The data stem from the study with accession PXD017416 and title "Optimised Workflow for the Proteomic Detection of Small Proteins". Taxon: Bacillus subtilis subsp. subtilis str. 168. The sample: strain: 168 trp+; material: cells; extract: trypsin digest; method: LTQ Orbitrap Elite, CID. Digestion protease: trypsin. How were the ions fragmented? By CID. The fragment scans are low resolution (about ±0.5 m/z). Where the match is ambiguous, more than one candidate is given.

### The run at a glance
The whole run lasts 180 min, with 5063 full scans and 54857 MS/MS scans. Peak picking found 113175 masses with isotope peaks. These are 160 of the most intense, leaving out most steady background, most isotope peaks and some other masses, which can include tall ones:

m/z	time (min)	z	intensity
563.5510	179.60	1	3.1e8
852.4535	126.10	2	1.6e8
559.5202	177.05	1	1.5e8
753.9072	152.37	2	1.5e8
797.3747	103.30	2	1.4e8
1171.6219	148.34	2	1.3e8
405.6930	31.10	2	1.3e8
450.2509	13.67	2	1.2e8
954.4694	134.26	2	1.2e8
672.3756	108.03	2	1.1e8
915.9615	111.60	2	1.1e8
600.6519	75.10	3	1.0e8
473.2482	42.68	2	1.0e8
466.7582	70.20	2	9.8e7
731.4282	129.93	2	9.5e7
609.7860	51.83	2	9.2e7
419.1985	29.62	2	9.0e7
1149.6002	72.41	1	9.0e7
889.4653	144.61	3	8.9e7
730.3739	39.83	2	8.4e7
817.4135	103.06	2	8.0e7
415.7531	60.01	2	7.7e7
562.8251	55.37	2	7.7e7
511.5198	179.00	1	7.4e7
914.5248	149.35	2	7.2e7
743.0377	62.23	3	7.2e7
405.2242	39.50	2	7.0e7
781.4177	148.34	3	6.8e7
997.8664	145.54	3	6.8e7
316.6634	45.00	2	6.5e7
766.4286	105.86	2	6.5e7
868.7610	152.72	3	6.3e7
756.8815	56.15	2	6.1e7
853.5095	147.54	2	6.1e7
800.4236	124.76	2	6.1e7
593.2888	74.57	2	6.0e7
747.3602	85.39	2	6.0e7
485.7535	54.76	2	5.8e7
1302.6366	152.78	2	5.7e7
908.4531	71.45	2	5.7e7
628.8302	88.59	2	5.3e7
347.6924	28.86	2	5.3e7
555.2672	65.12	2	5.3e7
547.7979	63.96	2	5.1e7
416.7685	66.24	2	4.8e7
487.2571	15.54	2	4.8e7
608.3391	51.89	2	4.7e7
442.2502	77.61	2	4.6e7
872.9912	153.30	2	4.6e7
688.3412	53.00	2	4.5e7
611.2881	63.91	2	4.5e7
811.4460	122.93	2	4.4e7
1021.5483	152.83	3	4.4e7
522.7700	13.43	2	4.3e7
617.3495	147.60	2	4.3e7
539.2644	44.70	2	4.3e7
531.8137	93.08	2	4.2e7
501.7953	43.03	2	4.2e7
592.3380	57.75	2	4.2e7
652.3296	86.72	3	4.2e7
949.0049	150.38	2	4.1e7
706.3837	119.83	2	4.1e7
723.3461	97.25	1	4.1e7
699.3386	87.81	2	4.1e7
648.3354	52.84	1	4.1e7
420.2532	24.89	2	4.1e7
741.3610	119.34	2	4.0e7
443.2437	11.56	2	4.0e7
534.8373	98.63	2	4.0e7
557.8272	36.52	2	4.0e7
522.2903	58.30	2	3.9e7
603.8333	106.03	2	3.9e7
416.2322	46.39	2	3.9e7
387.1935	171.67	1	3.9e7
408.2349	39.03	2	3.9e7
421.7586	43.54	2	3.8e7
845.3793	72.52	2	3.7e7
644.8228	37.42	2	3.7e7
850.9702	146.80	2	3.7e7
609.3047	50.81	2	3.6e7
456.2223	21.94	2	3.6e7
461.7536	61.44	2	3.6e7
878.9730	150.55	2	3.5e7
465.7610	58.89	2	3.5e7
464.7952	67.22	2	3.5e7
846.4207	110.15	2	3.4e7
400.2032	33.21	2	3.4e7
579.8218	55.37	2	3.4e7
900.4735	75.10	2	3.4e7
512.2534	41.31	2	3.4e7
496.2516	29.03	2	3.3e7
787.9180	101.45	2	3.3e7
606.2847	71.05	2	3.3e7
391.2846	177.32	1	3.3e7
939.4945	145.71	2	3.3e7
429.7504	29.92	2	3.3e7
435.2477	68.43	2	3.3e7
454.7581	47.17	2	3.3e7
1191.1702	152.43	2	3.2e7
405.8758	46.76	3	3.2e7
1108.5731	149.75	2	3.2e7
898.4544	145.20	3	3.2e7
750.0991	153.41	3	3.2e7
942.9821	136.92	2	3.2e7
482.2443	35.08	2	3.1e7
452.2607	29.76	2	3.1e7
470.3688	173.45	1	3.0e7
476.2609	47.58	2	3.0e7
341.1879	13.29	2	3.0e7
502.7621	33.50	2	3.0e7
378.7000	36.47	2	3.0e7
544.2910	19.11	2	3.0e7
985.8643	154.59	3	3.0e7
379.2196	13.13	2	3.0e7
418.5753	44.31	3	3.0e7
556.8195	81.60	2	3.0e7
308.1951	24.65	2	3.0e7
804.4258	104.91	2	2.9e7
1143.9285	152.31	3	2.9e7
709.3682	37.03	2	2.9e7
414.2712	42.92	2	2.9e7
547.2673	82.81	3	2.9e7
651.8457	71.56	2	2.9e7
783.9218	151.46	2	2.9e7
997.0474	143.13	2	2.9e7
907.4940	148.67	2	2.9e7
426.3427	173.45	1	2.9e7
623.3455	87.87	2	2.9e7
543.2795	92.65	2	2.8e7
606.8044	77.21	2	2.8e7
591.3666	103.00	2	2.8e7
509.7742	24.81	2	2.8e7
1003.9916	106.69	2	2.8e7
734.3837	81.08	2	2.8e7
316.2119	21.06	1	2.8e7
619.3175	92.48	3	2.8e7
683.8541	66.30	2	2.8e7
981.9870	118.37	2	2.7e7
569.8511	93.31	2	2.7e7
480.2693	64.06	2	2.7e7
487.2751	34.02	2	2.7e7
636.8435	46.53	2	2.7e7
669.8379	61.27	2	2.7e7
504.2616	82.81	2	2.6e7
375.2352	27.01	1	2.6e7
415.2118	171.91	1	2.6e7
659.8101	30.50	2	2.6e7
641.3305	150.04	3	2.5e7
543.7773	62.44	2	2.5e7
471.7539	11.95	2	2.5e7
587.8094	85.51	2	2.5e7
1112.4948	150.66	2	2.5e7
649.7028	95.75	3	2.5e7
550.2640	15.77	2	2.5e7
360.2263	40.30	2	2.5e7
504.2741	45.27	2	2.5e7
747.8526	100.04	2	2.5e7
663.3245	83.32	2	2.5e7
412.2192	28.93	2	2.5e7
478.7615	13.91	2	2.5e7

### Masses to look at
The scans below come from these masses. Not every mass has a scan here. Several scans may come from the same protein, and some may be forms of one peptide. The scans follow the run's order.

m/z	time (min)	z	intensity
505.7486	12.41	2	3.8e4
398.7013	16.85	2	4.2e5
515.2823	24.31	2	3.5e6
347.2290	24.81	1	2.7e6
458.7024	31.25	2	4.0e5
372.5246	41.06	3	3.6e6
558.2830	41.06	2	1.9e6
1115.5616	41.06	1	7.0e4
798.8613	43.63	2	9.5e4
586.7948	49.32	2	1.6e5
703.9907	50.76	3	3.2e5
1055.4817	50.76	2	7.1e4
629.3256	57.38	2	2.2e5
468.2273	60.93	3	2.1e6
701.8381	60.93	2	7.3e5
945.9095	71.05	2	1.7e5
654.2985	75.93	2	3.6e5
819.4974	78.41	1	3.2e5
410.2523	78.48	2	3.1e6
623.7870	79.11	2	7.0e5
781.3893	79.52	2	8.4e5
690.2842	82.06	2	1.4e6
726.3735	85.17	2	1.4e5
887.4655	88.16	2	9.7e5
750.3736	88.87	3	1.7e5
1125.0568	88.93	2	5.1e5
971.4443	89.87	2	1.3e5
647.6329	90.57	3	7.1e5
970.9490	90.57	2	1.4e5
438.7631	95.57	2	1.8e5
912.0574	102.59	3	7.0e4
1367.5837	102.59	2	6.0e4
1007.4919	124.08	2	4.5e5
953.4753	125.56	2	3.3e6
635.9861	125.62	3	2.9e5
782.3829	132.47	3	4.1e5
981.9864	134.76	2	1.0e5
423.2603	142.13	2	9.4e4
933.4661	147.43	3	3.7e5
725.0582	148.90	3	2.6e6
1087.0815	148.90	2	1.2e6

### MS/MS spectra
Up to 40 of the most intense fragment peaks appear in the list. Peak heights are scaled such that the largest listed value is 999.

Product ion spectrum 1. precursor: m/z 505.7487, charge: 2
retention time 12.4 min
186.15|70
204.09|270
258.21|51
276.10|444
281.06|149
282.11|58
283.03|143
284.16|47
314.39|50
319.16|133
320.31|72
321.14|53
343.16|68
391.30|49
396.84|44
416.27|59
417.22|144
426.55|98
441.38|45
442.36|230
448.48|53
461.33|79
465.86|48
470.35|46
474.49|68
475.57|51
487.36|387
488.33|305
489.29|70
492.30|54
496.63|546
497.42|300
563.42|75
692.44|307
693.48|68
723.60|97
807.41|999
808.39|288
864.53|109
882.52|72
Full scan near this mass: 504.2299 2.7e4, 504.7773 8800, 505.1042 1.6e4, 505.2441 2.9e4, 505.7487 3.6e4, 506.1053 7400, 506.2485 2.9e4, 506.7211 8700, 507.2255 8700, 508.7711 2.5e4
Peak labels: 204.09 [y2], 319.16 [y3], 391.30 [b3], 492.30 [b4], 563.42 [b5], 692.44 [b6], 807.41 [b7], 864.53 [b8], 186.15 [y2-H2O], 474.49 [b4-H2O], 496.63 [precursor-H2O++], 693.48 [b6 isotope], 808.39 [b7 isotope]
Suggested sequence: RSFTAEDGK
Reliability: 99%
From: Cell wall-associated protease (wprA, P54423)

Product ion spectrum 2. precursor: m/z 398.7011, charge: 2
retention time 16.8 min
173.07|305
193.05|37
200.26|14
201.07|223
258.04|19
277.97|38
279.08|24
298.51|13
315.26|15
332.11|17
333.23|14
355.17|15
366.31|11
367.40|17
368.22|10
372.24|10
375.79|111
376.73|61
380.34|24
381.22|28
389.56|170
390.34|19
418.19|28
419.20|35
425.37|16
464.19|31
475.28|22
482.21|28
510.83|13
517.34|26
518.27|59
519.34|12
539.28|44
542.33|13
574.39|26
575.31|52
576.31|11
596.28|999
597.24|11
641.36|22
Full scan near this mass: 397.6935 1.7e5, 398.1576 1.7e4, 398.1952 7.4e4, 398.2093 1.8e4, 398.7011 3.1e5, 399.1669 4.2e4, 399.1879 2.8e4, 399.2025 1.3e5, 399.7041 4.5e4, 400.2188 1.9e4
Peak labels: 482.21 [y4], 539.28 [y5], 596.28 [y6], 201.07 [b2], 464.19 [y4-H2O], 517.34 [b6-H2O], 173.07 [a2], 389.56 [precursor-H2O++], 597.24 [y6 isotope]
Suggested sequence: SLGGGYSR
Reliability: 99%
From: Cell wall-associated protease (wprA, P54423)

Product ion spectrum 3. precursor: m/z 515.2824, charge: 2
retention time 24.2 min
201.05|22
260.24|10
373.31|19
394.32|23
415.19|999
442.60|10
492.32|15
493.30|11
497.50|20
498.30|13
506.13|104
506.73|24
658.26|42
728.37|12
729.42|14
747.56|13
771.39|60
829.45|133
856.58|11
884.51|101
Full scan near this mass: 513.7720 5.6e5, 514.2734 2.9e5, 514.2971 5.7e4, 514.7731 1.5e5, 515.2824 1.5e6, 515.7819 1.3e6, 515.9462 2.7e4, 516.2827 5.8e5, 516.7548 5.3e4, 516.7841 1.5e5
Peak labels: 829.45 [y8], 415.19 [y8++], 201.05 [b2], 658.26 [y6-NH3], 506.13 [precursor-H2O++]
Suggested sequence: VTPGATDIQK
Reliability: 60%
From: Cell wall-associated protease (wprA, P54423), if the peptide is right

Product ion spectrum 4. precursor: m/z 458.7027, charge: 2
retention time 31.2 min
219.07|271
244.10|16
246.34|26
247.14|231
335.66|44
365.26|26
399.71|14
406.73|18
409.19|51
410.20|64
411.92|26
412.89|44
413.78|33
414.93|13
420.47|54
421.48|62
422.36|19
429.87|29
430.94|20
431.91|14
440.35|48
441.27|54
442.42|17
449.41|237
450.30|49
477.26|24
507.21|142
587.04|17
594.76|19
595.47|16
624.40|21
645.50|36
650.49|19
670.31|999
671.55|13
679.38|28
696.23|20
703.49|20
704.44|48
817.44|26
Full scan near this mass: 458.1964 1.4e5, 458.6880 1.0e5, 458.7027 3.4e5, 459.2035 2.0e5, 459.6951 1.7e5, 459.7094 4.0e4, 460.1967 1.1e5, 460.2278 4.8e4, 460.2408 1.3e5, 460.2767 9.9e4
Peak labels: 507.21 [y4], 670.31 [y5], 335.66 [y5++], 817.44 [y6], 409.19 [y6++], 247.14 [b2], 410.20 [b3], 219.07 [a2]
Suggested sequence: VFYGC[Carbamidomethyl]DR
Reliability: 95%
From: DNA topoisomerase 1 (topA, P39814)

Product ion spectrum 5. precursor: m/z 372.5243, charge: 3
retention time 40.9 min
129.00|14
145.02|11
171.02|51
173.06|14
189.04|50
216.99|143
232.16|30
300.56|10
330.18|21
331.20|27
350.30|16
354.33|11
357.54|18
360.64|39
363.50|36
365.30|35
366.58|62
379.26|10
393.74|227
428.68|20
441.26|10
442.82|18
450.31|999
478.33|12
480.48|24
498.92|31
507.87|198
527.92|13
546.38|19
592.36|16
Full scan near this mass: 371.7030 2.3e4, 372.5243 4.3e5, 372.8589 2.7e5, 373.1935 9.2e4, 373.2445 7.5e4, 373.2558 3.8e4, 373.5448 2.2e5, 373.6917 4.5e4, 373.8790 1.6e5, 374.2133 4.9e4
Peak labels: 232.16 [y2], 331.20 [y3], 592.36 [y5], 365.30 [y6++], 450.31 [y8++], 507.87 [y9++], 216.99 [b2], 330.18 [b3], 498.92 [y9-H2O++], 189.04 [a2], 366.58 [precursor-H2O+++]
Suggested sequence: TDLGHNFVGR
Reliability: 99%
From: Cell wall-associated protease (wprA, P54423)

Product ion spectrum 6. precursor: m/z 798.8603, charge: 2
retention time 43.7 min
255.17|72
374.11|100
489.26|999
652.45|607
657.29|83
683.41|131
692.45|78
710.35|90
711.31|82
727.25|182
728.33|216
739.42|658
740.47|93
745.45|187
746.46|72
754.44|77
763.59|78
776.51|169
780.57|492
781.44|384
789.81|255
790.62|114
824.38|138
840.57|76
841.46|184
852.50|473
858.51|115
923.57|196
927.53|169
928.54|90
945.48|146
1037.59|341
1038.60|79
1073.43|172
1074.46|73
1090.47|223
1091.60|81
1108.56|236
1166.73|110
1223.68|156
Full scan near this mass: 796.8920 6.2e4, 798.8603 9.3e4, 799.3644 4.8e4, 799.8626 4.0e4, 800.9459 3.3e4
Peak labels: 489.26 [y5], 652.45 [y6], 739.42 [y7], 852.50 [y8], 923.57 [y9], 1037.59 [y10], 1166.73 [y11], 1223.68 [y12], 374.11 [b4], 745.45 [b8], 858.51 [b9], 945.48 [b10], 1108.56 [b11], 657.29 [b7-NH3], 728.33 [b8-NH3], 840.57 [b9-H2O], 841.46 [b9-NH3], 927.53 [b10-H2O], 1090.47 [b11-H2O], 727.25 [b8-H2O or y14++], 789.81 [precursor-H2O++], 740.47 [y7 isotope], 928.54 [b10-H2O isotope], 1038.60 [y10 isotope], 1091.60 [b11-H2O isotope]
Suggested sequence: SGNDGENALSYPASSK
Reliability: 99%
From: Cell wall-associated protease (wprA, P54423)

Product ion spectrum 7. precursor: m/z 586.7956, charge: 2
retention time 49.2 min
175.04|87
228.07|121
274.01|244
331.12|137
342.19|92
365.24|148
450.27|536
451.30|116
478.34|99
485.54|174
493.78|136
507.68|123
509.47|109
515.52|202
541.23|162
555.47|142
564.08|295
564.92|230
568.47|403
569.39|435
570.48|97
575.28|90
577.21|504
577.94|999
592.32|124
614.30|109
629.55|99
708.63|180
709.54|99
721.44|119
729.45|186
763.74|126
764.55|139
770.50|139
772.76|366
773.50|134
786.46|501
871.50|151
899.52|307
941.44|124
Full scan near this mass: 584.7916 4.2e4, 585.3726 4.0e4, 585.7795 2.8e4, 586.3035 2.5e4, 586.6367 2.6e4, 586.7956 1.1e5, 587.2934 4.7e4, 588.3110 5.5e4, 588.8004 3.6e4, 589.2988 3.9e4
Relative to scan 5, the neutral mass is about 57.03 Da heavier. Shared peaks include scan 5's y3, y5, y6++ and y8++. Shifted by that mass: scan 5's b2 to 274.01.
Peak labels: 175.04 [y1], 331.12 [y3], 478.34 [y4], 592.32 [y5], 729.45 [y6], 365.24 [y6++], 786.46 [y7], 899.52 [y8], 450.27 [y8++], 274.01 [b2], 941.44 [b8], 575.28 [y5-NH3], 577.94 [precursor-H2O++]
Suggested sequence: [Carbamidomethyl]-TDLGHNFVGR
Reliability: 80%
From: Cell wall-associated protease (wprA, P54423), if the peptide is right

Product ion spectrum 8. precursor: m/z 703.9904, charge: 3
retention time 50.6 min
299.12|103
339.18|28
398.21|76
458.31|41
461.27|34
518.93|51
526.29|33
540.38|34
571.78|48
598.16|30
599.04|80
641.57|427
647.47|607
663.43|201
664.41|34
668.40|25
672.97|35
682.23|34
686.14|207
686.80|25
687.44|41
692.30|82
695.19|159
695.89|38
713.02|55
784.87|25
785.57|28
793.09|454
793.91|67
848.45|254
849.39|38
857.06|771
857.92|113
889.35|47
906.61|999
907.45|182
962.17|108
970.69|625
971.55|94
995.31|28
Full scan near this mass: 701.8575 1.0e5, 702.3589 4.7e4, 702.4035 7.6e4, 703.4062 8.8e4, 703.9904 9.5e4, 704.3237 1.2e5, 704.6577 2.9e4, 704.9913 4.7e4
Peak labels: 461.27 [y7++], 518.93 [y8++], 599.04 [y9++], 663.43 [y10++], 713.02 [y11++], 793.09 [y12++], 857.06 [y13++], 906.61 [y14++], 970.69 [y15++], 647.47 [y15+++], 299.12 [b3], 398.21 [b4], 526.29 [b5], 686.14 [b6]
Suggested sequence: GIQVQC[Carbamidomethyl]VEC[Carbamidomethyl]DYKEEPQK
Reliability: 99%
From: DNA topoisomerase 1 (topA, P39814)

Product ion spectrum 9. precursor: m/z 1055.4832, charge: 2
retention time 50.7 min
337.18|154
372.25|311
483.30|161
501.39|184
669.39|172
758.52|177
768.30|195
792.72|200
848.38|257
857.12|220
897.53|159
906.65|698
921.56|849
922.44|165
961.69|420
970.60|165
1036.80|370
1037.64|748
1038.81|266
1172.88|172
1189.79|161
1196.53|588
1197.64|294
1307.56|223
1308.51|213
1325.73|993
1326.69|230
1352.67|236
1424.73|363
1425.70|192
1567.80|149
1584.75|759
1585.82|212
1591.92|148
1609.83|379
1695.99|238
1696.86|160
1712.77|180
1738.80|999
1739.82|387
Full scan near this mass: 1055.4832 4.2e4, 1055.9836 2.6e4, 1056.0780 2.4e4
Same neutral mass as scan 8, at another charge and at about the same time. Recurring here: that scan's y13++, y14++ and y15++.
Peak labels: 372.25 [y3], 501.39 [y4], 758.52 [y6], 921.56 [y7], 1036.80 [y8], 1196.53 [y9], 1325.73 [y10], 1424.73 [y11], 1584.75 [y12], 1712.77 [y13], 857.12 [y13++], 906.65 [y14++], 970.60 [y15++], 1352.67 [b11], 1609.83 [b13], 1738.80 [b14], 483.30 [y4-H2O], 1307.56 [y10-H2O], 1567.80 [y12-NH3], 961.69 [y15-H2O++], 669.39 [b6-NH3], 897.53 [b8-NH3], 1591.92 [b13-H2O], 922.44 [y7 isotope], 1197.64 [y9 isotope], 1308.51 [y10-H2O isotope], 1326.69 [y10 isotope], 1425.70 [y11 isotope], 1585.82 [y12 isotope], 1739.82 [b14 isotope]
Suggested sequence: GIQVQC[Carbamidomethyl]VEC[Carbamidomethyl]DYKEEPQK
Reliability: 99%
From: DNA topoisomerase 1 (topA, P39814)

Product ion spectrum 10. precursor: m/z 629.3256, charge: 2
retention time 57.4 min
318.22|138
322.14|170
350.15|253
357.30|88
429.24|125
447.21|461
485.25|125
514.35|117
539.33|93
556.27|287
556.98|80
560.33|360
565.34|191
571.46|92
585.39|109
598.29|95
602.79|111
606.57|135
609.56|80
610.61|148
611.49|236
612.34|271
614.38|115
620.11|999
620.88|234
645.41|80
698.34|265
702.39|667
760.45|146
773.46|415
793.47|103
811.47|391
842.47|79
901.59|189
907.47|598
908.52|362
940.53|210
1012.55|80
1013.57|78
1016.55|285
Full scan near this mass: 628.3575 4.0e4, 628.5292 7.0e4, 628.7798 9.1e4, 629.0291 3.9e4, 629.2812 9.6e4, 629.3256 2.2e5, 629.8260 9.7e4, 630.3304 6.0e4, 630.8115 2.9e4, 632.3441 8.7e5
Peak labels: 318.22 [y3], 447.21 [y4], 560.33 [y5], 702.39 [y7], 773.46 [y8], 901.59 [y9], 1016.55 [y10], 565.34 [y11++], 357.30 [b4], 485.25 [b5], 556.27 [b6], 698.34 [b8], 811.47 [b9], 940.53 [b10], 429.24 [y4-H2O], 614.38 [y6-NH3], 539.33 [b6-NH3], 793.47 [b9-H2O], 620.11 [precursor-H2O++]
Suggested sequence: GAIDQAAALENGK
Reliability: 99%
From: Cell wall-associated protease (wprA, P54423)

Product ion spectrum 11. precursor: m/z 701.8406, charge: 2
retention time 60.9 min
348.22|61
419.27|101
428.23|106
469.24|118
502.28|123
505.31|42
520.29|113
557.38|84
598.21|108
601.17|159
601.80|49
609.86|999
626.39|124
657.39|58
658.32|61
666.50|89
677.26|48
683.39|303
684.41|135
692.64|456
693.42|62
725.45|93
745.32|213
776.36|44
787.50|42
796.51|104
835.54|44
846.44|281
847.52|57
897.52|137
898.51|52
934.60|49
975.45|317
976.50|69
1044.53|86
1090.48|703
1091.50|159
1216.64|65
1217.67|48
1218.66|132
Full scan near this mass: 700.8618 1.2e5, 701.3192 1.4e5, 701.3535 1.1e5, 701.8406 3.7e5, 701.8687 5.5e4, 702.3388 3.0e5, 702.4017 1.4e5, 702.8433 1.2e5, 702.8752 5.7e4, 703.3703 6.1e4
Peak labels: 469.24 [y3], 598.21 [y4], 745.32 [y5], 846.44 [y6], 975.45 [y7], 1090.48 [y8], 1218.66 [y9], 609.86 [y9++], 666.50 [y10++], 428.23 [b4], 557.38 [b5], 658.32 [b6], 934.60 [b8], 657.39 [y10-H2O++], 787.50 [b7-H2O], 692.64 [precursor-H2O++], 847.52 [y6 isotope], 976.50 [y7 isotope], 1091.50 [y8 isotope]
Suggested sequence: ALKDETFEMYR
Reliability: 99%
From: Cell wall-associated protease (wprA, P54423)

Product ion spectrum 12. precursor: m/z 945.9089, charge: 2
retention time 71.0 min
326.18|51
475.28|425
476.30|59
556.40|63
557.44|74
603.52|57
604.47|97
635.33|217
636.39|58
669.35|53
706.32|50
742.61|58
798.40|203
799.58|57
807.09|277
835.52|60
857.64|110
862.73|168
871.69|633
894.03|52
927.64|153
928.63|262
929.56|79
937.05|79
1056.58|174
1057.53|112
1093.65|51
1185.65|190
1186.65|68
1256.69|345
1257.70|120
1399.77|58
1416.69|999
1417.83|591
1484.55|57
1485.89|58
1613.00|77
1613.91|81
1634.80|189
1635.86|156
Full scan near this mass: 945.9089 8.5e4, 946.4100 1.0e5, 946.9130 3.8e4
Peak labels: 475.28 [y4], 635.33 [y5], 706.32 [y6], 835.52 [y7], 1093.65 [y9], 1634.80 [y14], 556.40 [b5], 669.35 [b6], 798.40 [b7], 927.64 [b8], 1056.58 [b9], 1185.65 [b10], 1256.69 [b11], 1416.69 [b12], 1613.00 [b14], 807.09 [b14++], 871.69 [b15++], 1399.77 [b12-NH3], 862.73 [b15-H2O++], 326.18 [a3], 1485.89 [a13], 937.05 [precursor-H2O++], 476.30 [y4 isotope], 636.39 [y5 isotope], 799.58 [b7 isotope], 1057.53 [b9 isotope], 1186.65 [b10 isotope], 1257.70 [b11 isotope], 1417.83 [b12 isotope], 1613.91 [b14 isotope], 1635.86 [y14 isotope]
Suggested sequence: KQPSDLEEEEAC[Carbamidomethyl]PVEM
Reliability: 99%
From: Cell wall-associated protease (wprA, P54423)

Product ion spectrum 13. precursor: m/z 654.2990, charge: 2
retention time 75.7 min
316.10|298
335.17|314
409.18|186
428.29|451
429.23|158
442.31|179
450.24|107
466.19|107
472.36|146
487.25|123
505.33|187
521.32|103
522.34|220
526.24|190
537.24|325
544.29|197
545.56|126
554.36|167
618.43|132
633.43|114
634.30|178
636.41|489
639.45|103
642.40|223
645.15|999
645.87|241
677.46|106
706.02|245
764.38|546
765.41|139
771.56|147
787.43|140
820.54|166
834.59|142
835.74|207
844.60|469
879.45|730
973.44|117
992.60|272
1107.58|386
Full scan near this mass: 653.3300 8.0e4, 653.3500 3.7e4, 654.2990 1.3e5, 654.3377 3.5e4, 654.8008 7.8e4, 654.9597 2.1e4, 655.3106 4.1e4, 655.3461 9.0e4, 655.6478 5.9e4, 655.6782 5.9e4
Peak labels: 335.17 [y2], 450.24 [y3], 537.24 [y4], 764.38 [y6], 879.45 [y7], 992.60 [y8], 1107.58 [y9], 554.36 [y9++], 316.10 [b3], 429.23 [b4], 544.29 [b5], 771.56 [b7], 973.44 [b9], 634.30 [y5-NH3], 526.24 [b5-H2O], 639.45 [b6-H2O], 645.15 [precursor-H2O++], 765.41 [y6 isotope]
Suggested sequence: SLDLDLNSDC[Carbamidomethyl]R
Reliability: 99%
From: DNA topoisomerase 1 (topA, P39814)

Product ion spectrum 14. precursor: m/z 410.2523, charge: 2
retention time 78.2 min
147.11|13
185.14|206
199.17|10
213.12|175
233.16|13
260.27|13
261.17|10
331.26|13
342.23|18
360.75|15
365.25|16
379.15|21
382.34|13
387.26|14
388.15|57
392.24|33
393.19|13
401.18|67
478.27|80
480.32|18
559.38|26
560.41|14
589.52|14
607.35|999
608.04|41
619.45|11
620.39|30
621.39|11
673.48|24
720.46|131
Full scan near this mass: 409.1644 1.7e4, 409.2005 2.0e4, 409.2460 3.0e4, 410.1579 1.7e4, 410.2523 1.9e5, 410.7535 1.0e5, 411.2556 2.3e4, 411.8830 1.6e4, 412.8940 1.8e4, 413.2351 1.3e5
Peak labels: 147.11 [y1], 260.27 [y2], 331.26 [y3], 478.27 [y4], 607.35 [y5], 720.46 [y6], 213.12 [b2], 673.48 [b6], 185.14 [a2], 401.18 [precursor-H2O++]
Suggested sequence: VLEFALK
Reliability: 99%
From: Cell wall-associated protease (wprA, P54423)

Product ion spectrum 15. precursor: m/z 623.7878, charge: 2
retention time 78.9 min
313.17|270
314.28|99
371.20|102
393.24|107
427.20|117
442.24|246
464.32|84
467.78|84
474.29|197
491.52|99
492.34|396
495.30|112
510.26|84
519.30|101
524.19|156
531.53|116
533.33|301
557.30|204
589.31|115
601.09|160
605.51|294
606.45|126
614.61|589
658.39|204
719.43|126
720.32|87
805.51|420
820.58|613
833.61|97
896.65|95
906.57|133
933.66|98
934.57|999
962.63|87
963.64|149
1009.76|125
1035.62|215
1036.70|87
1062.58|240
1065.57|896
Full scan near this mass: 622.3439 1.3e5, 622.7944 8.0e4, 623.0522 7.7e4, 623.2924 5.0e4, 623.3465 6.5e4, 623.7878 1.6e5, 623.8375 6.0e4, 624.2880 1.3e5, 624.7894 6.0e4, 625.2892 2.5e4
Relative to scan 11, this peptide measures about 156.11 Da lighter. The peaks in common include that scan's b5 and b6. Shifted by that mass: that scan's y3 to 313.17 (y2 here), y4 to 442.24 (y3 here), y5 to 589.31 (y4 here), y9 to 1062.58 (y8 here).
Peak labels: 313.17 [y2], 442.24 [y3], 589.31 [y4], 1062.58 [y8], 557.30 [b5], 658.39 [b6], 805.51 [b7], 1065.57 [b9], 533.33 [b9++], 906.57 [a8], 934.57 [b8 or y7], 614.61 [precursor-H2O++]
Suggested sequence: ALKDETFEMY
Reliability: 99%
From: Cell wall-associated protease (wprA, P54423)

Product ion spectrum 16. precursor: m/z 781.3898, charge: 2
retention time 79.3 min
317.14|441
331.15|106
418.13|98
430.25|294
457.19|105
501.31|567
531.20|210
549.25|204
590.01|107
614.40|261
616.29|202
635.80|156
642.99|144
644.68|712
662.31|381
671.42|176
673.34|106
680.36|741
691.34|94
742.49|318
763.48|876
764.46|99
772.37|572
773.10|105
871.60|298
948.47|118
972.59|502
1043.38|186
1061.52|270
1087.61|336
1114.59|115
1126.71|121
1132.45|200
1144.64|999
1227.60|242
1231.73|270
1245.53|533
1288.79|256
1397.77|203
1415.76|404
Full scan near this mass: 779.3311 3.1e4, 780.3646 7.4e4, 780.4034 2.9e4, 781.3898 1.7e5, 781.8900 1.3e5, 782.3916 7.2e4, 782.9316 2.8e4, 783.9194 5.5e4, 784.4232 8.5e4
Peak labels: 317.14 [y3], 430.25 [y4], 501.31 [y5], 614.40 [y6], 742.49 [y7], 871.60 [y8], 972.59 [y9], 1087.61 [y10], 1144.64 [y11], 1231.73 [y12], 616.29 [y12++], 1288.79 [y13], 644.68 [y13++], 680.36 [y14++], 331.15 [b4], 418.13 [b5], 691.34 [b8], 948.47 [b10], 1061.52 [b11], 1132.45 [b12], 1245.53 [b13], 1415.76 [b15], 1126.71 [y11-H2O], 635.80 [y13-H2O++], 671.42 [y14-H2O++], 457.19 [b6-H2O], 673.34 [b8-H2O], 1043.38 [b11-H2O], 1227.60 [b13-H2O], 772.37 [precursor-H2O++]
Suggested sequence: DSAGSGDTEQIALGIK
Reliability: 99%
From: Cell wall-associated protease (wprA, P54423)

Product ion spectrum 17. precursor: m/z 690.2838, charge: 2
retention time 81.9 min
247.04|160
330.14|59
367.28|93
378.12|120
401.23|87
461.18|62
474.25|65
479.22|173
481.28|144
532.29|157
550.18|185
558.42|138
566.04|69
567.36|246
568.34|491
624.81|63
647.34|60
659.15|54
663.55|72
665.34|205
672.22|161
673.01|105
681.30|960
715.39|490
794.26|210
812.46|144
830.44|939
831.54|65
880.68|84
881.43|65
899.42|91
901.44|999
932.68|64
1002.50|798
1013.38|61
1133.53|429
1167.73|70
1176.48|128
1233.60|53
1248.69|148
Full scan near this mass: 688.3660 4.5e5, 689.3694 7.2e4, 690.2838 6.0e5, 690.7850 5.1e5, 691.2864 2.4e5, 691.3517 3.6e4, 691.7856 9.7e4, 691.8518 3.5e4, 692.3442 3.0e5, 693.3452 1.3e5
Peak labels: 367.28 [y3], 481.28 [y4], 568.34 [y5], 715.39 [y6], 830.44 [y7], 901.44 [y8], 1002.50 [y9], 1133.53 [y10], 567.36 [y10++], 1248.69 [y11], 624.81 [y11++], 247.04 [b2], 378.12 [b3], 479.22 [b4], 550.18 [b5], 665.34 [b6], 899.42 [b8], 1013.38 [b9], 1176.48 [b10], 1233.60 [b11], 558.42 [y10-H2O++], 461.18 [b4-H2O], 532.29 [b5-H2O], 647.34 [b6-H2O], 794.26 [b7-H2O], 881.43 [b8-H2O], 812.46 [b7 or y7-H2O], 681.30 [precursor-H2O++], 831.54 [y7 isotope]
Suggested sequence: MDMTADFSNYGK
Reliability: 99%
From: Cell wall-associated protease (wprA, P54423)

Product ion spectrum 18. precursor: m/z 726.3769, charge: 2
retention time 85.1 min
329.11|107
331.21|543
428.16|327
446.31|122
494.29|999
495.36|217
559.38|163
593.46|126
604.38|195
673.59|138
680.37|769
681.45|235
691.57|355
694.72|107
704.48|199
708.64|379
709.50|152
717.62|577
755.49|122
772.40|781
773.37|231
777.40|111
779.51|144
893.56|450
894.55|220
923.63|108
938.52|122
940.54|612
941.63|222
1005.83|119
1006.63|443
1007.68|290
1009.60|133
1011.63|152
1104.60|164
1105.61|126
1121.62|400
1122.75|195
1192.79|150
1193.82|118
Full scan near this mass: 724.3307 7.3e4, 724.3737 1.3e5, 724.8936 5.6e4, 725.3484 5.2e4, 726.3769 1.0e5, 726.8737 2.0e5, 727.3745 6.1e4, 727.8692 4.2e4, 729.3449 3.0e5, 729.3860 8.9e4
Peak labels: 331.21 [y3], 494.29 [y4], 593.46 [y5], 680.37 [y6], 779.51 [y7], 893.56 [y8], 1006.63 [y9], 1192.79 [y11], 446.31 [b4], 559.38 [b5], 772.40 [b7], 1121.62 [b10], 329.11 [b3-H2O], 428.16 [b4-H2O], 755.49 [b7-NH3], 940.54 [b9-H2O], 1104.60 [b10-NH3], 717.62 [precursor-H2O++], 495.36 [y4 isotope], 681.45 [y6 isotope], 773.37 [b7 isotope], 894.55 [y8 isotope], 941.63 [b9-H2O isotope], 1007.68 [y9 isotope], 1122.75 [b10 isotope], 1193.82 [y11 isotope]
Suggested sequence: [Carbamidomethyl]-SDSVLNVSVYPSK
Reliability: 30%
From: Cell wall-associated protease (wprA, P54423), if the peptide is right

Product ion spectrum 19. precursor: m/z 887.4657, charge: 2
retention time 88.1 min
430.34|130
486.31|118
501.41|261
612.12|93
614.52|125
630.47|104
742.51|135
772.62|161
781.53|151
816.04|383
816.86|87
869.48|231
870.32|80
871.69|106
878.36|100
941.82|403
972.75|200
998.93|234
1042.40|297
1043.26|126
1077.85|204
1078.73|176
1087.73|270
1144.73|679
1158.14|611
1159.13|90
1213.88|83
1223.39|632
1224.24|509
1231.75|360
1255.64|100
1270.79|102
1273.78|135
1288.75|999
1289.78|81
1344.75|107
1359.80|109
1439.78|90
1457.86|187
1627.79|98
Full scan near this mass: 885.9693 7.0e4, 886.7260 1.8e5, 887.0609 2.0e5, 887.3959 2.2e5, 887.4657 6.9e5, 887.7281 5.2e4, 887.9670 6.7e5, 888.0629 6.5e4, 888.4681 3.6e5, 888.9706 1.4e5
Against scan 16, this peptide measures about 212.15 Da heavier. Shared peaks include scan 16's y6, y7, y8, y9, y10, y11, y12 and y13. Shifted by that mass: scan 16's b5 to 630.47 (b7 here), b11 to 1273.78 (b13 here), b12 to 1344.75 (b14 here), b13 to 1457.86 (b15 here), b15 to 1627.79 (b17 here).
Peak labels: 430.34 [y4], 501.41 [y5], 614.52 [y6], 742.51 [y7], 871.69 [y8], 972.75 [y9], 1087.73 [y10], 1144.73 [y11], 1231.75 [y12], 1288.75 [y13], 1359.80 [y14], 781.53 [y16++], 486.31 [b5], 630.47 [b7], 1273.78 [b13], 1344.75 [b14], 1457.86 [b15], 1627.79 [b17], 1270.79 [y13-H2O], 772.62 [y16-H2O++], 1255.64 [b13-H2O], 1439.78 [b15-H2O], 878.36 [precursor-H2O++], 1289.78 [y13 isotope]
Suggested sequence: VLDSAGSGDTEQIALGIK
Reliability: 99%
From: Cell wall-associated protease (wprA, P54423)

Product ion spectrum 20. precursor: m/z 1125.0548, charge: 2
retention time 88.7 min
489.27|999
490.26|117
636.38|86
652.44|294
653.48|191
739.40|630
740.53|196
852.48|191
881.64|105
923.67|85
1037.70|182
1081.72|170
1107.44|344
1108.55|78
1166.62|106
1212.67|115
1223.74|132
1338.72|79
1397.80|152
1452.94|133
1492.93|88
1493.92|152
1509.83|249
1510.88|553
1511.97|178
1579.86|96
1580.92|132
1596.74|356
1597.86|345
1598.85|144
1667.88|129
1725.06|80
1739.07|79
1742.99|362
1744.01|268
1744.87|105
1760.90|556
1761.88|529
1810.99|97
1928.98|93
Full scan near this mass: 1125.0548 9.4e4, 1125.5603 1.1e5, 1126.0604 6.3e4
Relative to scan 6, this peptide measures about 652.39 Da heavier. Shared peaks include that scan's y5, y6, y7, y8, y9, y10, y11 and y12. Shifted by that mass: that scan's b8 to 1397.80 (b15 here), b9 to 1510.88 (b16 here), b11 to 1760.90 (b18 here).
Peak labels: 489.27 [y5], 652.44 [y6], 739.40 [y7], 852.48 [y8], 923.67 [y9], 1037.70 [y10], 1166.62 [y11], 1223.74 [y12], 1338.72 [y13], 1452.94 [y14], 1509.83 [y15], 1596.74 [y16], 1667.88 [y17], 1739.07 [y18], 653.48 [b7], 740.53 [b8], 1212.67 [b13], 1397.80 [b15], 1510.88 [b16], 1760.90 [b18], 1928.98 [b20], 636.38 [b7-NH3], 1492.93 [b16-H2O], 1579.86 [b17-H2O], 1580.92 [b17-NH3], 1742.99 [b18-H2O], 490.26 [y5 isotope], 1511.97 [b16 isotope], 1744.01 [b18-H2O isotope], 1761.88 [b18 isotope]
Suggested sequence: NVLIAAASGNDGENALSYPASSK
Reliability: 99%
From: Cell wall-associated protease (wprA, P54423)

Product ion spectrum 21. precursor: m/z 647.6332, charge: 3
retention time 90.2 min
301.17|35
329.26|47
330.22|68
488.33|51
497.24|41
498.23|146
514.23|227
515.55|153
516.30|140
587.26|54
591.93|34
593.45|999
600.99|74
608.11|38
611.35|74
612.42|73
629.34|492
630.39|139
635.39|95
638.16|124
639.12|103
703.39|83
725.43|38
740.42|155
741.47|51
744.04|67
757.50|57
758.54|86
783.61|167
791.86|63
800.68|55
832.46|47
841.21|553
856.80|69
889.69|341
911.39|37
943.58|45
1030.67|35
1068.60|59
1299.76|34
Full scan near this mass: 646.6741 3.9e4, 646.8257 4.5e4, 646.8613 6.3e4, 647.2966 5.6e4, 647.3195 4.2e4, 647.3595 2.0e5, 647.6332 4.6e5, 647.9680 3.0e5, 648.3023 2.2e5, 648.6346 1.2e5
Peak labels: 514.23 [y4], 757.50 [y6], 943.58 [y7], 1030.67 [y8], 515.55 [y8++], 703.39 [y11++], 783.61 [y12++], 841.21 [y13++], 889.69 [y14++], 911.39 [b7], 497.24 [y4-NH3], 740.42 [y6-NH3], 741.47 [y6-NH3 isotope]
Suggested sequence: YPDC[Carbamidomethyl]EFVSWDKPIER
Reliability: 98%
From: DNA topoisomerase 1 (topA, P39814)

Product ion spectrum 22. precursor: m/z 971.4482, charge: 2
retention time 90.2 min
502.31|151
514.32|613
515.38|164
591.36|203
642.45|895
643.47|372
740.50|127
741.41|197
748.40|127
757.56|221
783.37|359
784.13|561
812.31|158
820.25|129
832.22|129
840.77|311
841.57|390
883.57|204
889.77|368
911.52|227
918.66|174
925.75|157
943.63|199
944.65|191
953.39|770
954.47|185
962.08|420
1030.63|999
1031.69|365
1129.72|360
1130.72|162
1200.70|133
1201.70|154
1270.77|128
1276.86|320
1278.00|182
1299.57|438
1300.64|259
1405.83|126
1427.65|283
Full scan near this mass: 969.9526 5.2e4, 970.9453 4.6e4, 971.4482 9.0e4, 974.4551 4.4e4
Peak labels: 514.32 [y4], 642.45 [y5], 757.56 [y6], 943.63 [y7], 1030.63 [y8], 1129.72 [y9], 1276.86 [y10], 1405.83 [y11], 783.37 [y12++], 889.77 [y14++], 812.31 [b6], 911.52 [b7], 1299.57 [b10], 1427.65 [b11], 740.50 [y6-NH3], 832.22 [y13-H2O++], 962.08 [precursor-H2O++], 515.38 [y4 isotope], 643.47 [y5 isotope], 1031.69 [y8 isotope], 1130.72 [y9 isotope], 1278.00 [y10 isotope], 1300.64 [b10 isotope]
Suggested sequence: YPDC[Carbamidomethyl]EFVSWDKPIER isolated at M+1
Reliability: 99%
From: DNA topoisomerase 1 (topA, P39814)

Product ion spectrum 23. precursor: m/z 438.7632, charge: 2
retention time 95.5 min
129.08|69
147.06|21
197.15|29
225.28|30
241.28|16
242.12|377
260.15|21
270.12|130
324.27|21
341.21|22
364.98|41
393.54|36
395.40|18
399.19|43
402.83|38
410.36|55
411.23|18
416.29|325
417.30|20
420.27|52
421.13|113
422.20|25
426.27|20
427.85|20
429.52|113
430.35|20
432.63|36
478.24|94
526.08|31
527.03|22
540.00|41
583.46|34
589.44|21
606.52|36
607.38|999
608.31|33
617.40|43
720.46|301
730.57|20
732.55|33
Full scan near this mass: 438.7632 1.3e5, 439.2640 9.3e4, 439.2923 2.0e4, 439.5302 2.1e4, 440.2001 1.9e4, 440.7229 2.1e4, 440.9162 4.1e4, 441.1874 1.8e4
Relative to scan 14, the neutral mass is about 57.02 Da heavier. The peaks in common include scan 14's y1, y2, y4, y5 and y6. Shifted by that mass: that scan's b2 to 270.12.
Peak labels: 147.06 [y1], 260.15 [y2], 478.24 [y4], 607.38 [y5], 720.46 [y6], 270.12 [b2], 399.19 [b3], 617.40 [b5], 242.12 [a2], 429.52 [precursor-H2O++], 608.31 [y5 isotope]
Suggested sequence: [Carbamidomethyl]-VLEFALK
Reliability: 85%
From: Cell wall-associated protease (wprA, P54423)

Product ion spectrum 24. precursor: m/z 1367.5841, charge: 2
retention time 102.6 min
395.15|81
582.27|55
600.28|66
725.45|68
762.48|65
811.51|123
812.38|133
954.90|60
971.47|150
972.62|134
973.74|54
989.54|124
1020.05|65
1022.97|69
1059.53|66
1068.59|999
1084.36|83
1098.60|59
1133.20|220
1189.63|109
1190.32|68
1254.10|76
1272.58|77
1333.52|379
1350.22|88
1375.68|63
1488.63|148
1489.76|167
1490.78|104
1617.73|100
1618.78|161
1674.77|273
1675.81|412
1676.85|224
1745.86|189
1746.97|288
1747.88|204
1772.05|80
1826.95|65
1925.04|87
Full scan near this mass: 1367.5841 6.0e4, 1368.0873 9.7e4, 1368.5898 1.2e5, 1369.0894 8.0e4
Peak labels: 811.51 [y7], 1488.63 [y12], 1617.73 [y13], 1674.77 [y14], 1745.86 [y15], 954.90 [y16++], 600.28 [b5], 989.54 [b8], 582.27 [b5-H2O], 971.47 [y8 or b8-H2O], 1489.76 [y12 isotope]
Suggested sequence: EVEIEPEYAGEDC[Carbamidomethyl]ELC[Carbamidomethyl]SSPMVYK
Reliability: 90%
From: DNA topoisomerase 1 (topA, P39814)

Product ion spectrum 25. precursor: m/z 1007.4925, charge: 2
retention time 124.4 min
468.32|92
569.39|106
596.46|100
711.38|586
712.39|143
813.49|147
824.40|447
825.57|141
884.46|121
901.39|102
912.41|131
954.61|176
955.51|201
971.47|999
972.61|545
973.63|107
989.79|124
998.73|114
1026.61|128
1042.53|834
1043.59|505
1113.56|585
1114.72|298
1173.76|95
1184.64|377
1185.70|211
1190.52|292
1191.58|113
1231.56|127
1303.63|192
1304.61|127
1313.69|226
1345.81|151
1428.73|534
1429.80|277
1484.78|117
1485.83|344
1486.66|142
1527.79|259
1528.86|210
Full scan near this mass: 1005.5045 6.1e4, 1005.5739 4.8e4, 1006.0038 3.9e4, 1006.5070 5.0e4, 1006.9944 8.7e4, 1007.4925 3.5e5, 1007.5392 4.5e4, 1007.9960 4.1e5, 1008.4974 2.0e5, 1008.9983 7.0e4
Peak labels: 468.32 [y4], 596.46 [y5], 711.38 [y6], 824.40 [y7], 971.47 [y8], 1042.53 [y9], 1113.56 [y10], 1184.64 [y11], 1313.69 [y12], 1428.73 [y13], 1527.79 [y14], 901.39 [b9], 1190.52 [b12], 1303.63 [b13], 569.39 [b6-NH3], 813.49 [b8-NH3], 884.46 [b9-NH3], 955.51 [b10-NH3], 1026.61 [b11-NH3], 998.73 [precursor-H2O++], 712.39 [y6 isotope], 825.57 [y7 isotope], 972.61 [y8 isotope], 1114.72 [y10 isotope], 1185.70 [y11 isotope], 1191.58 [b12 isotope], 1304.61 [b13 isotope], 1429.80 [y13 isotope], 1528.86 [y14 isotope]
Suggested sequence: ISNTAVDEAAAFIDQTYGK
Reliability: 99%
From: DNA topoisomerase 1 (topA, P39814)

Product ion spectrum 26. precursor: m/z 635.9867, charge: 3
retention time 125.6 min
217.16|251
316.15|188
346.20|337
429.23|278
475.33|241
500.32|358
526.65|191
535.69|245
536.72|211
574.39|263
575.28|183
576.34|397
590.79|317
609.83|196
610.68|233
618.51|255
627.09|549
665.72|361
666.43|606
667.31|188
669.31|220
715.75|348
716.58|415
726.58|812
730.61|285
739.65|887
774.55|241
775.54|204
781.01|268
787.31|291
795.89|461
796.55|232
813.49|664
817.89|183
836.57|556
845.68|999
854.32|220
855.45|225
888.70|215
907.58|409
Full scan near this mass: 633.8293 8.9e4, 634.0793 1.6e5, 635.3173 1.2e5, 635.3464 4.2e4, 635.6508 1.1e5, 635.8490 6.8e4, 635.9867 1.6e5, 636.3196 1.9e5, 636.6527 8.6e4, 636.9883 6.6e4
Peak labels: 669.31 [y5], 726.58 [y6], 813.49 [y7], 500.32 [y8++], 535.69 [y9++], 665.72 [y11++], 739.65 [y12++], 795.89 [y13++], 845.68 [y14++], 217.16 [b2], 316.15 [b3], 429.23 [b4], 576.34 [b5], 836.57 [b7], 907.58 [b8], 590.79 [b10++], 730.61 [y12-H2O++]
Suggested sequence: SEVIFPYAWSGPYYVK
Reliability: 99%
From: Cell wall-associated protease (wprA, P54423)

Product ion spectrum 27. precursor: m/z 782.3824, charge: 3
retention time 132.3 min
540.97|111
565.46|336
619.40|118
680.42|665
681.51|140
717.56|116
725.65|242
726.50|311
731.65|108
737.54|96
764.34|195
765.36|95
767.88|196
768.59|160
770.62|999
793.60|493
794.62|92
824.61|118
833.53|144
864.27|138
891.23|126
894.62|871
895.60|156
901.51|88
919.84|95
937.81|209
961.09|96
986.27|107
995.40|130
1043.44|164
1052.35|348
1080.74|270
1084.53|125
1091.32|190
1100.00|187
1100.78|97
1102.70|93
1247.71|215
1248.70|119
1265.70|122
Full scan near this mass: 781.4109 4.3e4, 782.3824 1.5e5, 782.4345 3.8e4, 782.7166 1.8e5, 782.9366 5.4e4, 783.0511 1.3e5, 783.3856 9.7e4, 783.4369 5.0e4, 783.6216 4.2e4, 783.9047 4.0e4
Peak labels: 565.46 [y5], 680.42 [y6], 793.60 [y7], 894.62 [y8], 1080.74 [y9], 540.97 [y9++], 864.27 [y14++], 937.81 [y15++], 995.40 [y16++], 1052.35 [y17++], 619.40 [b5], 1102.70 [b9], 1265.70 [b10], 726.50 [b11++], 833.53 [b13++], 891.23 [b14++], 919.84 [b15++], 986.27 [y16-H2O++], 1247.71 [b10-H2O], 717.56 [b11-H2O++], 824.61 [b13-H2O++], 961.09 [b16-H2O++], 1091.32 [b18-H2O++], 681.51 [y6 isotope], 794.62 [y7 isotope], 895.60 [y8 isotope], 1248.70 [b10-H2O isotope]
Suggested sequence: EINDFKPEEYWTIDGTFLK
Reliability: 99%
From: DNA topoisomerase 1 (topA, P39814)

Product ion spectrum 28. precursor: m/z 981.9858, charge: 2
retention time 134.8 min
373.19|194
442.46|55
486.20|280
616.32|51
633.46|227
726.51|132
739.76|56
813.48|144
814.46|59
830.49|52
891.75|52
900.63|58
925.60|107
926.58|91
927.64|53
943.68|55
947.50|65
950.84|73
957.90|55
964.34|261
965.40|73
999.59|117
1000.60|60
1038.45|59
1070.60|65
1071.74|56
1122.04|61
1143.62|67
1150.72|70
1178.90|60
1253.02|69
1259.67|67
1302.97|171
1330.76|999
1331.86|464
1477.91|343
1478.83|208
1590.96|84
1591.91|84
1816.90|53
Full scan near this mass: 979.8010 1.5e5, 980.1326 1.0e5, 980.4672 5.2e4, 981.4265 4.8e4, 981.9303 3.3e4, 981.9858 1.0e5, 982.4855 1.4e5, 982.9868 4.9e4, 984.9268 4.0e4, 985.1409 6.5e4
Relative to scan 26, this peptide measures about 57.02 Da heavier. Shared peaks include that scan's y6, y7 and y12++. Shifted by that mass: that scan's b3 to 373.19, b4 to 486.20, b5 to 633.46.
Peak labels: 726.51 [y6], 813.48 [y7], 999.59 [y8], 1070.60 [y9], 1330.76 [y11], 1477.91 [y12], 739.76 [y12++], 1590.96 [y13], 373.19 [b3], 486.20 [b4], 633.46 [b5], 1150.72 [b9], 1816.90 [b15], 814.46 [y7 isotope], 1000.60 [y8 isotope], 1071.74 [y9 isotope], 1331.86 [y11 isotope], 1478.83 [y12 isotope], 1591.91 [y13 isotope]
Suggested sequence: [Carbamidomethyl]-SEVIFPYAWSGPYYVK
Reliability: 70%
From: Cell wall-associated protease (wprA, P54423), if the peptide is right

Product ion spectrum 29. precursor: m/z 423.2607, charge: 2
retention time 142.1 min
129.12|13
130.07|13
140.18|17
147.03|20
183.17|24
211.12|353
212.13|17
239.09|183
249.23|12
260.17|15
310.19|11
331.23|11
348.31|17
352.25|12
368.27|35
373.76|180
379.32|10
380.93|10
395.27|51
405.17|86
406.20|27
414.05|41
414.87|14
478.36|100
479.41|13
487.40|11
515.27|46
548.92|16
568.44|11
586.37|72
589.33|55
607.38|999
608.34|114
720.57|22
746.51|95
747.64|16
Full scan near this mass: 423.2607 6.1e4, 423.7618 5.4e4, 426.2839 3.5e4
Peak labels: 147.03 [y1], 331.23 [y3], 478.36 [y4], 607.38 [y5], 720.57 [y6], 239.09 [b2], 368.27 [b3], 515.27 [b4], 586.37 [b5], 589.33 [y5-H2O], 211.12 [a2], 479.41 [y4 isotope], 608.34 [y5 isotope]
Suggested sequence: [Delta:H(2)C(2)]-VLEFALK
Reliability: 40%
From: Cell wall-associated protease (wprA, P54423), if the peptide is right

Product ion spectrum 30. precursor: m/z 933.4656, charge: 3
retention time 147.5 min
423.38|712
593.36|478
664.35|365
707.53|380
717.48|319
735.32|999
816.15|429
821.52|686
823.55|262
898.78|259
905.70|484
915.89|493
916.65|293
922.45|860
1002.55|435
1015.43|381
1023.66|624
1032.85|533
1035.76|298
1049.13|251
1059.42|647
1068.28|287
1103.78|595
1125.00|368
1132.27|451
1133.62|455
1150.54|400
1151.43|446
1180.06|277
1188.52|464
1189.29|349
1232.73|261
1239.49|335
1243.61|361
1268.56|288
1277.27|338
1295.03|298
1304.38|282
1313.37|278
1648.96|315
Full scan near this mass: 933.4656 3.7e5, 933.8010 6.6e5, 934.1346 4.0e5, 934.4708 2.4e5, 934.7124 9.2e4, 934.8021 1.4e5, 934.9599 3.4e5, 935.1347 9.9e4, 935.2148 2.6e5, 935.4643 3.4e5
Peak labels: 423.38 [y3], 593.36 [y5], 707.53 [y6], 821.52 [y7], 922.45 [y8], 1035.76 [y9], 1150.54 [y10], 898.78 [y16++], 1032.85 [y19++], 1068.28 [y20++], 1133.62 [y21++], 664.35 [b6], 735.32 [b7], 1002.55 [b10], 1648.96 [b16], 1103.78 [b21++], 1132.27 [b22++], 1188.52 [b23++], 1239.49 [b24++], 816.15 [b16-H2O++], 1180.06 [b23-H2O++ or b23-NH3++], 1232.73 [y11-NH3 or y23-NH3++]
Suggested sequence: FVASQMAPAVLDTMSVDLTNNGLTFR
Reliability: 90%
From: DNA topoisomerase 1 (topA, P39814)

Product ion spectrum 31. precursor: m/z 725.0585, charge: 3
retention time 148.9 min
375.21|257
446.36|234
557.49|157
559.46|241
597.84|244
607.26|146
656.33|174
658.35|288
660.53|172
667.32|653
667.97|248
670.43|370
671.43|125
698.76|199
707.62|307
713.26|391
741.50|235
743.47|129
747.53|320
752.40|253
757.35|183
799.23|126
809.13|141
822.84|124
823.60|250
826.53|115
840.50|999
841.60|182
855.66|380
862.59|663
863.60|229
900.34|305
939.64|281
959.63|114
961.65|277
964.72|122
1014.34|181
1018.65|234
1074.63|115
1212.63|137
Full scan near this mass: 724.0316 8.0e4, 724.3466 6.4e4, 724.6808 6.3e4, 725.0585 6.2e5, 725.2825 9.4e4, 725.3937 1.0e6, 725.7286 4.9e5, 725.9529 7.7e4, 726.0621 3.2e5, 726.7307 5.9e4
Peak labels: 375.21 [y3], 446.36 [y4], 559.46 [y5], 660.53 [y6], 747.53 [y7], 862.59 [y8], 961.65 [y9], 1018.65 [y10], 667.32 [y13++], 752.40 [y15++], 809.13 [y16++], 557.49 [b5], 670.43 [b6], 741.50 [b7], 840.50 [b8], 939.64 [b9], 1212.63 [b12], 607.26 [b12++], 656.33 [b13++], 757.35 [b15++], 900.34 [b18++], 1014.34 [b20++], 743.47 [y15-H2O++], 964.72 [y19-H2O++], 823.60 [b8-NH3], 799.23 [b16-H2O++], 855.66 [b17-H2O++], 671.43 [b6 isotope], 841.60 [b8 isotope], 863.60 [y8 isotope]
Suggested sequence: LNDTLIAVVDTGVDSTLADLK
Reliability: 99%
From: Cell wall-associated protease (wprA, P54423)

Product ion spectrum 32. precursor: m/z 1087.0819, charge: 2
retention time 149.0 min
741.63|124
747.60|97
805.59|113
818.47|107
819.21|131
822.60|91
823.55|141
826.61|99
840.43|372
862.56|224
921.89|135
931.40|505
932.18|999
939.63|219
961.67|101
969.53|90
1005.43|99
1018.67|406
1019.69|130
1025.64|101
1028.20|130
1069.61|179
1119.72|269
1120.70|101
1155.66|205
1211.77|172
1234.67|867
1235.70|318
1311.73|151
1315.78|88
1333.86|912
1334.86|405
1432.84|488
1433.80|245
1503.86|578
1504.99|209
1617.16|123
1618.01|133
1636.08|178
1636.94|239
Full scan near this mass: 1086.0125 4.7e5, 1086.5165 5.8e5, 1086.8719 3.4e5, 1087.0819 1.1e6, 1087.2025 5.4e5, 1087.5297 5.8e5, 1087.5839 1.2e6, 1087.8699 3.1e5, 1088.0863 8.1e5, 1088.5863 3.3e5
Same neutral mass as scan 31, in a different charge state and at about the same time. The peaks in common include scan 31's b7, b8, b9, y7, y8, y9 and y10.
Peak labels: 747.60 [y7], 862.56 [y8], 961.67 [y9], 1018.67 [y10], 1119.72 [y11], 1234.67 [y12], 1333.86 [y13], 1432.84 [y14], 1503.86 [y15], 741.63 [b7], 840.43 [b8], 939.63 [b9], 1155.66 [b11], 1311.73 [b13], 1315.78 [y13-H2O], 822.60 [b8-H2O], 823.55 [b8-NH3], 1019.69 [y10 isotope], 1120.70 [y11 isotope], 1235.70 [y12 isotope], 1334.86 [y13 isotope], 1433.80 [y14 isotope], 1504.99 [y15 isotope]
Suggested sequence: LNDTLIAVVDTGVDSTLADLK
Reliability: 99%
From: Cell wall-associated protease (wprA, P54423)

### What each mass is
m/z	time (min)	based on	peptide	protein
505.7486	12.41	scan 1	RSFTAEDGK	wprA
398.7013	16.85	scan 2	SLGGGYSR	wprA
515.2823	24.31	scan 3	VTPGATDIQK (uncertain)	wprA, if the peptide is right
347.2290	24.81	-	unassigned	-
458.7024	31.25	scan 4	VFYGC[Carbamidomethyl]DR	topA
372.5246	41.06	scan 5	TDLGHNFVGR	wprA
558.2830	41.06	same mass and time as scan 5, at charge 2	TDLGHNFVGR	wprA
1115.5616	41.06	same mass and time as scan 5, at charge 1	TDLGHNFVGR	wprA
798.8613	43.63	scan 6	SGNDGENALSYPASSK	wprA
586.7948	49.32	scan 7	[Carbamidomethyl]-TDLGHNFVGR (uncertain)	wprA, if the peptide is right
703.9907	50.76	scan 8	GIQVQC[Carbamidomethyl]VEC[Carbamidomethyl]DYKEEPQK	topA
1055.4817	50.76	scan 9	GIQVQC[Carbamidomethyl]VEC[Carbamidomethyl]DYKEEPQK	topA
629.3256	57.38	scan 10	GAIDQAAALENGK	wprA
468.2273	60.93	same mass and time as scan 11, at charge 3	ALKDETFEMYR	wprA
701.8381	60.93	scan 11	ALKDETFEMYR	wprA
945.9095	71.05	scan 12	KQPSDLEEEEAC[Carbamidomethyl]PVEM	wprA
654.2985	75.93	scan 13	SLDLDLNSDC[Carbamidomethyl]R	topA
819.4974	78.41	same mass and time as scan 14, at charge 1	VLEFALK	wprA
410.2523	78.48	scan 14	VLEFALK	wprA
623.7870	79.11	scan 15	ALKDETFEMY	wprA
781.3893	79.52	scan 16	DSAGSGDTEQIALGIK	wprA
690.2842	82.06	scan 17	MDMTADFSNYGK	wprA
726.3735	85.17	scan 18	[Carbamidomethyl]-SDSVLNVSVYPSK (only a guess)	wprA, if the peptide is right
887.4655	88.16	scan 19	VLDSAGSGDTEQIALGIK	wprA
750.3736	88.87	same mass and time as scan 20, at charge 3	NVLIAAASGNDGENALSYPASSK	wprA
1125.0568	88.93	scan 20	NVLIAAASGNDGENALSYPASSK	wprA
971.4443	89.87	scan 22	YPDC[Carbamidomethyl]EFVSWDKPIER isolated at M+1	topA
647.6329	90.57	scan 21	YPDC[Carbamidomethyl]EFVSWDKPIER	topA
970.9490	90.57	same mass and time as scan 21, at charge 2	YPDC[Carbamidomethyl]EFVSWDKPIER	topA
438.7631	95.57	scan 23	[Carbamidomethyl]-VLEFALK	wprA
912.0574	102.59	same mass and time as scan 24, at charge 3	EVEIEPEYAGEDC[Carbamidomethyl]ELC[Carbamidomethyl]SSPMVYK	topA
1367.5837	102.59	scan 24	EVEIEPEYAGEDC[Carbamidomethyl]ELC[Carbamidomethyl]SSPMVYK	topA
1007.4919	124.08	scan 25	ISNTAVDEAAAFIDQTYGK	topA
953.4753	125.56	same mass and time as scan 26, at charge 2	SEVIFPYAWSGPYYVK	wprA
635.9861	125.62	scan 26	SEVIFPYAWSGPYYVK	wprA
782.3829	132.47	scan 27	EINDFKPEEYWTIDGTFLK	topA
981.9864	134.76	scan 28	[Carbamidomethyl]-SEVIFPYAWSGPYYVK (uncertain)	wprA, if the peptide is right
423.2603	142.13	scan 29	[Delta:H(2)C(2)]-VLEFALK (only a guess)	wprA, if the peptide is right
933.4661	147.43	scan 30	FVASQMAPAVLDTMSVDLTNNGLTFR	topA
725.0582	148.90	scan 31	LNDTLIAVVDTGVDSTLADLK	wprA
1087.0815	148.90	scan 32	LNDTLIAVVDTGVDSTLADLK	wprA

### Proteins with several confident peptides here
- Scans 1, 2, 5, 6, 10, 11, 12, 14, 15, 16, 17, 19, 20, 23, 26, 31 and 32: 15 peptides of Cell wall-associated protease (wprA, P54423). These scans cover residues 33-45, 96-130, 162-177, 453-473, 478-487, 529-546, 559-573, 579-601 and 612-623 of its 894 residues. Scans 3, 7, 18, 28 and 29 may belong here too.
- Scans 4, 8, 9, 13, 21, 22, 24, 25, 27 and 30: 8 peptides of DNA topoisomerase 1 (topA, P39814). These scans cover residues 97-107, 181-199, 306-324, 378-403, 567-589, 637-658 and 675-691 of its 691 residues.